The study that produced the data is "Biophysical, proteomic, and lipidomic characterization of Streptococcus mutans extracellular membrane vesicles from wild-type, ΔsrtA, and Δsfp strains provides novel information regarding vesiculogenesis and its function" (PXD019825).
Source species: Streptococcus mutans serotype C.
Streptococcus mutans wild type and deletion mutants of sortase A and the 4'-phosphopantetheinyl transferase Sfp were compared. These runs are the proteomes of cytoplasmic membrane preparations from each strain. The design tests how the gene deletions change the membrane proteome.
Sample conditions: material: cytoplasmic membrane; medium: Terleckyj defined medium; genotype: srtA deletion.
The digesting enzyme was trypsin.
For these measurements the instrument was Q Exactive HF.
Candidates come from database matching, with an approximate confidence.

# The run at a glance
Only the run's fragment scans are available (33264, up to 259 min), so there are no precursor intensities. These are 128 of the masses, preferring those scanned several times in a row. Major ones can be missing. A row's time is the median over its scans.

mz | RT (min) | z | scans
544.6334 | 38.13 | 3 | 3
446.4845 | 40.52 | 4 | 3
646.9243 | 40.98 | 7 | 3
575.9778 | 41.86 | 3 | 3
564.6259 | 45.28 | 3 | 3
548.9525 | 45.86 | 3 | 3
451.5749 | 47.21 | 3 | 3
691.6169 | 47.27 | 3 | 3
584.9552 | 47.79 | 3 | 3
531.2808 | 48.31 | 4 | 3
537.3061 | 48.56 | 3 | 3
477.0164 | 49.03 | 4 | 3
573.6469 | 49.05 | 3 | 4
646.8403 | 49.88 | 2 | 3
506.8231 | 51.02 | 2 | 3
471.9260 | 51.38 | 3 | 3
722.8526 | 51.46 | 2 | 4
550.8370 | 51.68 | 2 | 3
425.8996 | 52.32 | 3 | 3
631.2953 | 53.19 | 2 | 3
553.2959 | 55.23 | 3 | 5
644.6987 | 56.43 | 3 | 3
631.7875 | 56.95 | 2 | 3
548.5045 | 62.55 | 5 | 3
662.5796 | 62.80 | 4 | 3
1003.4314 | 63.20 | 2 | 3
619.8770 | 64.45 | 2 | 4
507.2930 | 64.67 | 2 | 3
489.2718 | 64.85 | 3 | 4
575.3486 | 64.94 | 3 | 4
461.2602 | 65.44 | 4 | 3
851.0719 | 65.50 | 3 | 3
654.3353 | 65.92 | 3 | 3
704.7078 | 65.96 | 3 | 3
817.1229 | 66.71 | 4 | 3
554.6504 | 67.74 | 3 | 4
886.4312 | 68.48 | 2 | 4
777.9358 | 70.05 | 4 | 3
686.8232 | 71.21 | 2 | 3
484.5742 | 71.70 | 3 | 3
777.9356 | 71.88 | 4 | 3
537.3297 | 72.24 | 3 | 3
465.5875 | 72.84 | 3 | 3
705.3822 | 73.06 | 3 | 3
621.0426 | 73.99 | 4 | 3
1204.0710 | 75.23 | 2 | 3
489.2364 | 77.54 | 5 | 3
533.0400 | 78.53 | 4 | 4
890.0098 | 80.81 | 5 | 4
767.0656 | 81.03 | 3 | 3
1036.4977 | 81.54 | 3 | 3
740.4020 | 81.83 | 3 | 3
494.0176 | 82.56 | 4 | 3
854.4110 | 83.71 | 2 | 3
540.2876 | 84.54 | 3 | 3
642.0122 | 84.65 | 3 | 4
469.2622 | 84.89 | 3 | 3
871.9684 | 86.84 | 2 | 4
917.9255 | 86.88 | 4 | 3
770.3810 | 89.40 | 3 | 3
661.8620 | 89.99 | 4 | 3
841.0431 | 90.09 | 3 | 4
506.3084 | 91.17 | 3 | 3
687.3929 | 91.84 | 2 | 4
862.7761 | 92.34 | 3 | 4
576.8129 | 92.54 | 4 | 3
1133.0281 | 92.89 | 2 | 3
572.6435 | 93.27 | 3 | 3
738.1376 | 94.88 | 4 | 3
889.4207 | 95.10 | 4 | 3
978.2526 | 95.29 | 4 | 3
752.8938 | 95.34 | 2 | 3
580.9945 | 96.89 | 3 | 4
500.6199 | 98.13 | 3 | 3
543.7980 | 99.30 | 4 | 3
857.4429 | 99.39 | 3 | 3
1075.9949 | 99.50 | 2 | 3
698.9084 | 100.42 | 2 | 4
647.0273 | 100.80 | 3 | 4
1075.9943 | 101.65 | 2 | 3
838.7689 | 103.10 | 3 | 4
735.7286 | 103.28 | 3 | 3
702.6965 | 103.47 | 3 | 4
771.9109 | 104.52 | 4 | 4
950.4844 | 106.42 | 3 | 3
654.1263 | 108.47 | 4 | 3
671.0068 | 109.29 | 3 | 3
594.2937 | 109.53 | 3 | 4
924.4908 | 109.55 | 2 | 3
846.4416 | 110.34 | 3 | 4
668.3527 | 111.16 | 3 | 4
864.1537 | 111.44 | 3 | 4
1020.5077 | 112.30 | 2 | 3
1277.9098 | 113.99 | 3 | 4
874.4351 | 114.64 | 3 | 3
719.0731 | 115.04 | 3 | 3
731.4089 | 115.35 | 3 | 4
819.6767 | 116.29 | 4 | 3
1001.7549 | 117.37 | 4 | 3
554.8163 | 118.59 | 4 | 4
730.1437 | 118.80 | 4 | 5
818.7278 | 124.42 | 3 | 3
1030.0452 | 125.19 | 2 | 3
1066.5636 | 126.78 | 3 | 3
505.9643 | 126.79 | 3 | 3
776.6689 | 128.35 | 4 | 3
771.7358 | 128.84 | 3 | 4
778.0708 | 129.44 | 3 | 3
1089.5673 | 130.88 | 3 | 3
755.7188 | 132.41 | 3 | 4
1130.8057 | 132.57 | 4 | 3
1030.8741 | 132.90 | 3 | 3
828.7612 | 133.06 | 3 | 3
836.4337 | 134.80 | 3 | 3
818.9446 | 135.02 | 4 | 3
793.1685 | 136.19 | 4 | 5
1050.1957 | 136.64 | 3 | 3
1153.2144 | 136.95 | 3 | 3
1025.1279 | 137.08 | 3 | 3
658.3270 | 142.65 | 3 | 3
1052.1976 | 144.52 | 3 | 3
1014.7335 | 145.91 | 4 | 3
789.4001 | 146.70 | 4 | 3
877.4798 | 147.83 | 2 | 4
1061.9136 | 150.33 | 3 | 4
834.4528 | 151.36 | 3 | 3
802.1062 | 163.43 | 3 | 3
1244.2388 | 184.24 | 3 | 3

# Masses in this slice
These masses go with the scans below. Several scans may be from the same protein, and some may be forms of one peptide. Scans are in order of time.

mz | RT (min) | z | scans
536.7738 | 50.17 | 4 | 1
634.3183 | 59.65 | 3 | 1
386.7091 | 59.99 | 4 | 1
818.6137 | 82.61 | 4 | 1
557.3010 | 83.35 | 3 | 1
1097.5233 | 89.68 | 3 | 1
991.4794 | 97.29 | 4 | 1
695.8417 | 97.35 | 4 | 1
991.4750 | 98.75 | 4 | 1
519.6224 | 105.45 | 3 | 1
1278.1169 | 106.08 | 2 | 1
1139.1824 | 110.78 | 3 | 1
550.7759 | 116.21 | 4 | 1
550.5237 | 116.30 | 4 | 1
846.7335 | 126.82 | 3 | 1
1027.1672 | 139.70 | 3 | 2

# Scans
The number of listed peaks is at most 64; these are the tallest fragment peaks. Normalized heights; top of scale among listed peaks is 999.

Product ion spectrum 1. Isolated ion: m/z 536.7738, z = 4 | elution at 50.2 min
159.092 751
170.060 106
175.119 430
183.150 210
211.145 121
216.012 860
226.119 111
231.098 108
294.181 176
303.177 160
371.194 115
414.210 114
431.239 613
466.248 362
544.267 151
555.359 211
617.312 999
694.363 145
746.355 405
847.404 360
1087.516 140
Candidates, best first:
  DKDTEKQEIPLTEWQQR - 90%
Source protein: Cell division protein DivIB (divIB, A0AAX1K0R0)
Fragment ions:
175.119 → y1
303.177 → y2
431.239 → y3
617.312 → y4
746.355 → y5
847.404 → y6
1087.516 → b9
544.267 → b9^2
414.210 → y3-NH3
226.119 → b2-H2O
183.150 → internal-IP-CO
211.145 → internal-IP
231.098 → internal-TE
371.194 → internal-QEI
159.092 → imm(W)

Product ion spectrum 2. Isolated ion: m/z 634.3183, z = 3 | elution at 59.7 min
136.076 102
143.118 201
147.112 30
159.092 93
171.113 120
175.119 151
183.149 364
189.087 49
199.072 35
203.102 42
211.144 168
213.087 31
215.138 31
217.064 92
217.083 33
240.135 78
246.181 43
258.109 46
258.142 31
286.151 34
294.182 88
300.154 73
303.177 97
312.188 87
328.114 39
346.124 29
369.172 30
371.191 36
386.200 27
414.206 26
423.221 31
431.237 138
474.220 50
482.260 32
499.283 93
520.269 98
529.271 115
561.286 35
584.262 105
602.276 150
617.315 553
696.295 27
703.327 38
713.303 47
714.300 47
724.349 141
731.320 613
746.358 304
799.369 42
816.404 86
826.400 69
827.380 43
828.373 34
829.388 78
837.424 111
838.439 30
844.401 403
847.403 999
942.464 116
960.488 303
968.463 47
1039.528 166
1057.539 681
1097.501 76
Against scan 1, this peptide measures about 243.13 Da lighter. Shared peaks include scan 1's y1, y2, y3, y4, y5 and y6. Shifted by that mass: that scan's b9 to 844.401 (b7 here).
Candidates, best first:
  DTEKQEIPLTEWQQR - 99%
Source protein: Cell division protein DivIB (divIB, A0AAX1K0R0)
Fragment ions:
175.119 → y1
303.177 → y2
431.237 → y3
617.315 → y4
746.358 → y5
847.403 → y6
960.488 → y7
1057.539 → y8
529.271 → y8^2
217.083 → b2
346.124 → b3
474.220 → b4
602.276 → b5
731.320 → b6
844.401 → b7
286.151 → y2-NH3
414.206 → y3-NH3
829.388 → y6-H2O
1039.528 → y8-H2O
520.269 → y8-H2O^2
199.072 → b2-H2O
328.114 → b3-H2O
584.262 → b5-H2O
713.303 → b6-H2O
714.300 → b6-NH3
826.400 → b7-H2O
827.380 → b7-NH3
189.087 → a2
703.327 → a6
816.404 → a7
183.149 → internal-IP-CO
211.144 → internal-IP
215.138 → internal-LT
240.135 → internal-EK-H2O
258.109 → internal-QE
258.142 → internal-EK
294.182 → internal-PLT-H2O
312.188 → internal-PLT
371.191 → internal-QEI
386.200 → internal-EKQ
499.283 → internal-KQEI
159.092 → imm(W)

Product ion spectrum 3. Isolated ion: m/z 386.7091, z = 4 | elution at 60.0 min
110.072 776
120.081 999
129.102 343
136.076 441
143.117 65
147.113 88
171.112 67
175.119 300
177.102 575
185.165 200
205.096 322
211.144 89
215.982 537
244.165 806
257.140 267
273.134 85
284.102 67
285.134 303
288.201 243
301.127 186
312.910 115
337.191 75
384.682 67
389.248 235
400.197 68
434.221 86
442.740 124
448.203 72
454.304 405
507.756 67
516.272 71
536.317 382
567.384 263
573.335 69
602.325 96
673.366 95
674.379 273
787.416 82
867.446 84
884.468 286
Candidates, best first:
  LVYHFPNHFTLR - 99%
Source protein: Cell division protein DivIB (divIB, A0AAX1K0R0)
Fragment ions:
175.119 → y1
288.201 → y2
389.248 → y3
536.317 → y4
337.191 → y5^2
787.416 → y6
884.468 → y7
442.740 → y7^2
516.272 → y8^2
257.140 → b4^2
867.446 → y7-NH3
434.221 → y7-NH3^2
507.756 → y8-NH3^2
185.165 → a2
273.134 → internal-YH-CO
285.134 → internal-HF
301.127 → internal-YH
400.197 → internal-VYH
110.072 → imm(H)
120.081 → imm(F)
136.076 → imm(Y)

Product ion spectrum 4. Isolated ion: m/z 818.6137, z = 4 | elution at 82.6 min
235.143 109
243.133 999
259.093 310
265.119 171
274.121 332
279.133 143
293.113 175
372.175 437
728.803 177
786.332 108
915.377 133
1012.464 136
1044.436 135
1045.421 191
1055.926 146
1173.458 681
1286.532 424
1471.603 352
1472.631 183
Candidates, best first:
  IEEYVETEEHEEGLINAIEEERHEEES - 90%
Source protein: Spermidine/putrescine import ATP-binding protein PotA (potA, Q8DUF7)
Fragment ions:
786.332 → y6
915.377 → y7
1173.458 → y9
1286.532 → y10
1471.603 → y12
243.133 → b2
372.175 → b3
259.093 → internal-EE
265.119 → internal-EY-CO
293.113 → internal-EY

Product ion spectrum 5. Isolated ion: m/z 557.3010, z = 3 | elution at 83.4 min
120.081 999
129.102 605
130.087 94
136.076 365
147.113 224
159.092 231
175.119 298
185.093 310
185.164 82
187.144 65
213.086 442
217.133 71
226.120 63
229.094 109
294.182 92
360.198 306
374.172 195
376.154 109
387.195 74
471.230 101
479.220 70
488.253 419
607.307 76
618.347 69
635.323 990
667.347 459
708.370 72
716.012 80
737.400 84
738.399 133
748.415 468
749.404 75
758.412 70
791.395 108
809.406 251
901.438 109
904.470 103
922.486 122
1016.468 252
Candidates, best first:
  KSDYLTTLLFQANR - 99%
Source protein: Cell division protein DivIB (divIB, A0AAX1K0R0)
Fragment ions:
175.119 → y1
360.198 → y3
488.253 → y4
635.323 → y5
748.415 → y6
607.307 → b5
708.370 → b6
809.406 → b7
922.486 → b8
471.230 → y4-NH3
791.395 → b7-H2O
904.470 → b8-H2O
120.081 → imm(F)
136.076 → imm(Y)

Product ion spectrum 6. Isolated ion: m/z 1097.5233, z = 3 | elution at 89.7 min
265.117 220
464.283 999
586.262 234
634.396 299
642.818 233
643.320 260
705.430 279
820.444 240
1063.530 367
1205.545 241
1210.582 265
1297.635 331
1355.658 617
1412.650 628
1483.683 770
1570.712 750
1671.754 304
Candidates, best first:
  KSPHSLYDENLATYTSADSFDQDAAVGFIK - 90%
Source protein: Argininosuccinate synthase (argG, Q8CWZ0)
Fragment ions:
464.283 → y4
634.396 → y6
705.430 → y7
820.444 → y8
1063.530 → y10
1210.582 → y11
1297.635 → y12
1412.650 → y13
1483.683 → y14
1570.712 → y15
1671.754 → y16
586.262 → b10^2
642.818 → b11^2
1355.658 → b12
265.117 → internal-TY
643.320 → b11^2 iso1

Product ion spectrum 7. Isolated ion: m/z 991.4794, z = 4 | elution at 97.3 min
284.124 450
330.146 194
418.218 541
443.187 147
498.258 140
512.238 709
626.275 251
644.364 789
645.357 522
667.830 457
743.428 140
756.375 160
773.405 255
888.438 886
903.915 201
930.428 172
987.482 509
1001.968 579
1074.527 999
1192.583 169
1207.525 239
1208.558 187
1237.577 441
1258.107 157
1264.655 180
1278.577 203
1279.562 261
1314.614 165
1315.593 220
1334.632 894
Candidates, best first:
  WSREEEINYAKEN(deam)GVPVPADLDNPYSVDQNLWGR at M+1 - 85%
Source protein: Argininosuccinate synthase (argG, Q8CWZ0)
Fragment ions:
418.218 → y3
645.357 → y5
773.405 → y6
888.438 → y7
987.482 → y8
1074.527 → y9
1237.577 → y10
1334.632 → y11
667.830 → y11^2
930.428 → b7
1207.525 → b9
1278.577 → b10
903.915 → b15^2
1001.968 → b17^2
1314.614 → b23^2
756.375 → y6-NH3
284.124 → internal-PAD
626.275 → internal-PADLDN

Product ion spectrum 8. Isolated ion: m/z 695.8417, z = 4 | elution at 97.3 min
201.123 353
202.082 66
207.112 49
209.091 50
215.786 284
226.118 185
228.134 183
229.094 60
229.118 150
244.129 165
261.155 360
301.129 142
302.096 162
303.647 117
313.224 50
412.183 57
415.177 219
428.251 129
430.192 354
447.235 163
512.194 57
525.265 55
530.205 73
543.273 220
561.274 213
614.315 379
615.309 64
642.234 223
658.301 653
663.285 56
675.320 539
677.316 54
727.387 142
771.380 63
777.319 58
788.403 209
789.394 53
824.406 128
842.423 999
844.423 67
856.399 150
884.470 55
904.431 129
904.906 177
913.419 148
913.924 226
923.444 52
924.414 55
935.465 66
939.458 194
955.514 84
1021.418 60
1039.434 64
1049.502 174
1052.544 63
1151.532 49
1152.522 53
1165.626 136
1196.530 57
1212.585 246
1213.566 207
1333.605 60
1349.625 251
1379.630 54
Candidates, best first:
  ALKNGEIDINSFQHYNFLNNWNK at M+1 - 90%
Source protein: Lipoprotein (IGS65_008920, A0AAX1K2N1)
Fragment ions:
261.155 → y2
447.235 → y3
561.274 → y4
675.320 → y5
788.403 → y6
935.465 → y7
1049.502 → y8
525.265 → y8^2
1212.585 → y9
1349.625 → y10
856.399 → y13^2
913.419 → y14^2
313.224 → b3
244.129 → y2-NH3
658.301 → y5-NH3
771.380 → y6-NH3
904.431 → y14-H2O^2
904.906 → y14-NH3^2
824.406 → b8-NH3
430.192 → internal-DINS
913.924 → y14^2 iso1

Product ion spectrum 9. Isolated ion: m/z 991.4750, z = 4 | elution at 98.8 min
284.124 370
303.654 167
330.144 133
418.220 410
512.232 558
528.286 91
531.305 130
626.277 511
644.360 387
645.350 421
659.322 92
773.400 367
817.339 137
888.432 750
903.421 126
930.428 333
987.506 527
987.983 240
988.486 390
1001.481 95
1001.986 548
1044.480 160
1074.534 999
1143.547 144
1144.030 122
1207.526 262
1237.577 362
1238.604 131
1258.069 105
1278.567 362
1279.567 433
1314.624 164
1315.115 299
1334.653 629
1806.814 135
Candidates, best first:
  WSREEEINYAKEN(deam)GVPVPADLDNPYSVDQNLWGR at M+1 - 75%
  WSREEEINYAKENGVPVPADLDNPYSVDQNLWGR at M+2 - 10%
The 1 Da shift has two readings: isotope or deamidation.
Source protein: Argininosuccinate synthase (argG, Q8CWZ0)
Fragment ions (first sequence):
418.220 → y3
531.305 → y4
645.350 → y5
773.400 → y6
888.432 → y7
987.506 → y8
1074.534 → y9
1237.577 → y10
1334.653 → y11
817.339 → b6
930.428 → b7
1044.480 → b8
1207.526 → b9
1278.567 → b10
1806.814 → b15
1001.986 → b17^2
1143.547 → b20^2
1314.624 → b23^2
659.322 → y11-NH3^2
284.124 → internal-PAD
512.232 → internal-PADLD
626.277 → internal-PADLDN
1279.567 → b10 iso1
1315.115 → b23^2 iso1

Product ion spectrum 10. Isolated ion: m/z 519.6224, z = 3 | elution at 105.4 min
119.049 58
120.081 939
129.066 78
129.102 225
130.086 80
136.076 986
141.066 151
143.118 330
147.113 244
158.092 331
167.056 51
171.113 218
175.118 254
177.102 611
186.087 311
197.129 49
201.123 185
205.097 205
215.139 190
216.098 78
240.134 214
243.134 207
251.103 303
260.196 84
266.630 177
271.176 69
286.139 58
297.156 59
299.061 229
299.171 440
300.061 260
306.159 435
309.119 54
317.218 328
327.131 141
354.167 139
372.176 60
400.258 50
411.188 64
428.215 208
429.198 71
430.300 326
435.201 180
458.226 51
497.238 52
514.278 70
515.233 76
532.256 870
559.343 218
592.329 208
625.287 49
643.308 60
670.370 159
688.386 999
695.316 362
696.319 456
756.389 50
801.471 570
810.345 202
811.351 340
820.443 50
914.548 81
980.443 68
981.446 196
Candidates, best first:
  NAIESQLIEELGIK - 99%
Source protein: Cell division protein DivIB (divIB, A0AAX1K0R0)
Fragment ions:
147.113 → y1
260.196 → y2
317.218 → y3
430.300 → y4
559.343 → y5
688.386 → y6
801.471 → y7
914.548 → y8
186.087 → b2
299.171 → b3
428.215 → b4
643.308 → b6
756.389 → b7
129.102 → y1-H2O
130.086 → y1-NH3
670.370 → y6-H2O
411.188 → b4-NH3
497.238 → b5-H2O
625.287 → b6-H2O
158.092 → a2
271.176 → a3
354.167 → internal-IEE-H2O
372.176 → internal-IEE
429.198 → internal-EELG
458.226 → internal-IESQ
Another precursor seems to contribute: GFLSGLGIDYPEMR, charge 3, m/z 518.93; its peaks: y1 175.118, b2 205.097, y2 306.159, y3 435.201, y4 532.256, y5 695.316, y6 810.345, y8 980.443

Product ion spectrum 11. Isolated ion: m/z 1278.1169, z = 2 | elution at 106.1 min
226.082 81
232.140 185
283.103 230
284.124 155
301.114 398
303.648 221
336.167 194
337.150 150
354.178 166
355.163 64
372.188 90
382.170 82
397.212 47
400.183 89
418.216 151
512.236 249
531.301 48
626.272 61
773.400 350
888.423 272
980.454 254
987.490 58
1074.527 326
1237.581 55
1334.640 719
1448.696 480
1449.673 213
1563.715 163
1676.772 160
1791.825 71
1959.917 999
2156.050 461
Candidates, best first:
  ENGVPVPADLDNPYSVDQNLWGR - 99%
Source protein: Argininosuccinate synthase (argG, Q8CWZ0)
Fragment ions:
232.140 → y2
418.216 → y3
531.301 → y4
773.400 → y6
888.423 → y7
987.490 → y8
1074.527 → y9
1237.581 → y10
1334.640 → y11
1448.696 → y12
1563.715 → y13
1676.772 → y14
1791.825 → y15
1959.917 → y17
980.454 → y17^2
2156.050 → y19
301.114 → b3
400.183 → b4
226.082 → b2-H2O
283.103 → b3-H2O
382.170 → b4-H2O
372.188 → a4
284.124 → internal-PAD
512.236 → internal-PADLD
626.272 → internal-PADLDN

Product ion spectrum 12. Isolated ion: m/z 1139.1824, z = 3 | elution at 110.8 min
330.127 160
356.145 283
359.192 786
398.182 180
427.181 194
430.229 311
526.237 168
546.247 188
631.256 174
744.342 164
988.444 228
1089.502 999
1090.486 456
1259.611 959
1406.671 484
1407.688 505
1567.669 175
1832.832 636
Candidates, best first:
  ANEC(cam)GVLENPWNQAPEEAFGITNSVEEAPDK - 90%
Source protein: Argininosuccinate synthase (argG, Q8CWZ0)
Fragment ions:
359.192 → y3
430.229 → y4
988.444 → y9
1089.502 → y10
1259.611 → y12
1406.671 → y13
1832.832 → y17
631.256 → b6
744.342 → b7
330.127 → internal-EEA
356.145 → internal-PEE
398.182 → internal-NPW
427.181 → internal-APEE
526.237 → internal-PWNQ

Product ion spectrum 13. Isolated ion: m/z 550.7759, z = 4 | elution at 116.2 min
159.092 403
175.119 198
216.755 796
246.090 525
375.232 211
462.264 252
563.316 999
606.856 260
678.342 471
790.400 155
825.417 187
Candidates, best first:
  MNISEIKDLMAQFDTSSLR at M+1 - 90%
Source protein: Biotin carboxyl carrier protein of acetyl-CoA carboxylase (IGS65_000100, A0AAX1K2A7)
Fragment ions:
175.119 → y1
375.232 → y3
462.264 → y4
563.316 → y5
678.342 → y6
825.417 → y7
246.090 → b2

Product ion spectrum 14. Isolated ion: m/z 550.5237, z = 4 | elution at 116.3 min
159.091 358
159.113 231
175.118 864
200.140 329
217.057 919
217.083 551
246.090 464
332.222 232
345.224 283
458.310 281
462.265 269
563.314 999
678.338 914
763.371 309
Candidates, best first:
  MNISEIKDLMAQFDTSSLR - 90%
Source protein: Biotin carboxyl carrier protein of acetyl-CoA carboxylase (IGS65_000100, A0AAX1K2A7)
Fragment ions:
175.118 → y1
462.265 → y4
563.314 → y5
678.338 → y6
246.090 → b2

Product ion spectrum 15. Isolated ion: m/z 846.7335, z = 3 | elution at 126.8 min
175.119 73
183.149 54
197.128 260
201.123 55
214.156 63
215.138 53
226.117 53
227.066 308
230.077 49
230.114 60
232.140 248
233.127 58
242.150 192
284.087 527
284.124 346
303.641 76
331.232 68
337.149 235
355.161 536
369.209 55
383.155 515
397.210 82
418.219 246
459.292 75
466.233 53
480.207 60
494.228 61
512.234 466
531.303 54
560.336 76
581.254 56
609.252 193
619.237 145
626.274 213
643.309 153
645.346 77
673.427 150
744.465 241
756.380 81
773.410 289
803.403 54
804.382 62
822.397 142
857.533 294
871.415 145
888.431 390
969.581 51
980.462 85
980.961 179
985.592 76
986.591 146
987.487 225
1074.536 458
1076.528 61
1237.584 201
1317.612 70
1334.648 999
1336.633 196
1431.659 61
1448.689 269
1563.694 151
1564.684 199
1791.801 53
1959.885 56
Compared with scan 11, the neutral mass is about 17.04 Da lighter. The peaks in common include scan 11's y4, y6, y7, y9, y10, y11, y12 and y17^2.
Candidates, best first:
  EN(-nh3)GVPVPADLDNPYSVDQNLWGR - 70%
Source protein: Argininosuccinate synthase (argG, Q8CWZ0), if the peptide is right
Fragment ions:
175.119 → y1
232.140 → y2
418.219 → y3
531.303 → y4
645.346 → y5
773.410 → y6
888.431 → y7
1074.536 → y9
1237.584 → y10
1334.648 → y11
1448.689 → y12
980.462 → y17^2
227.066 → b2
284.087 → b3
383.155 → b4
480.207 → b5
756.380 → y6-NH3
1317.612 → y11-NH3
1431.659 → y12-NH3
355.161 → a4
197.128 → internal-VP
230.077 → internal-DN
284.124 → internal-PAD
397.210 → internal-PADL
512.234 → internal-PADLD
626.274 → internal-PADLDN
980.961 → y17^2 iso1

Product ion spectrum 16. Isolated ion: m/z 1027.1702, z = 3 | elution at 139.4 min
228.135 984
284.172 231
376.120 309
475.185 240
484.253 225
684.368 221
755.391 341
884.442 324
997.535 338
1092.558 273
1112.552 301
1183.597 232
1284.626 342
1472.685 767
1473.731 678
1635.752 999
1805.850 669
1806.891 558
Candidates, best first:
  NLTDGSIVDMEVGIYSTTADIEASIAEHK - 90%
Source protein: Cell division protein DivIB (divIB, A0AAX1K0R0)
Fragment ions:
284.172 → y2
484.253 → y4
684.368 → y6
884.442 → y8
997.535 → y9
1112.552 → y10
1183.597 → y11
1284.626 → y12
228.135 → b2
376.120 → internal-DME
475.185 → internal-VDME

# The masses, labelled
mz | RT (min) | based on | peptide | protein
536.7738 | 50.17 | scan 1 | DKDTEKQEIPLTEWQQR | divIB
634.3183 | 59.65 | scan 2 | DTEKQEIPLTEWQQR | divIB
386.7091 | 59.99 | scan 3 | LVYHFPNHFTLR | divIB
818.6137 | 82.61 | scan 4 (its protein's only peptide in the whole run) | IEEYVETEEHEEGLINAIEEERHEEES | potA (rests on one peptide)
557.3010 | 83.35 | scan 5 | KSDYLTTLLFQANR | divIB
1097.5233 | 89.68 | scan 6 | KSPHSLYDENLATYTSADSFDQDAAVGFIK | argG
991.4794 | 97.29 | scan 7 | WSREEEINYAKEN(deam)GVPVPADLDNPYSVDQNLWGR at M+1 | argG
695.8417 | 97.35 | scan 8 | ALKNGEIDINSFQHYNFLNNWNK at M+1 | Lipoprotein (A0AAX1K2N1)
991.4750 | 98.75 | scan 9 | WSREEEINYAKEN(deam)GVPVPADLDNPYSVDQNLWGR at M+1 (uncertain) | argG
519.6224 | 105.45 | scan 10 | NAIESQLIEELGIK | divIB
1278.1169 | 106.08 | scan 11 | ENGVPVPADLDNPYSVDQNLWGR | argG
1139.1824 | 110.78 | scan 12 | ANEC(cam)GVLENPWNQAPEEAFGITNSVEEAPDK | argG
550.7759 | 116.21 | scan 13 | MNISEIKDLMAQFDTSSLR at M+1 | Biotin carboxyl carrier protein of acetyl-CoA carboxylase (A0AAX1K2A7)
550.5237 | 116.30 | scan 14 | MNISEIKDLMAQFDTSSLR | Biotin carboxyl carrier protein of acetyl-CoA carboxylase (A0AAX1K2A7)
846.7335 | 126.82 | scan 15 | EN(-nh3)GVPVPADLDNPYSVDQNLWGR (uncertain) | argG, if the peptide is right
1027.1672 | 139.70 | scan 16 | NLTDGSIVDMEVGIYSTTADIEASIAEHK | divIB

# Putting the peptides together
- Scans 1, 2, 3, 5, 10 and 16: 6 peptides of Cell division protein DivIB (divIB, A0AAX1K0R0). These scans cover residues 4-20, 138-165, 182-193 and 305-333 of its 374 residues.
- Scans 6, 7, 9, 11 and 12: 4 peptides of Argininosuccinate synthase (argG, Q8CWZ0). These scans cover residues 148-212 and 352-381 of its 396 residues. Scan 15 may belong here too.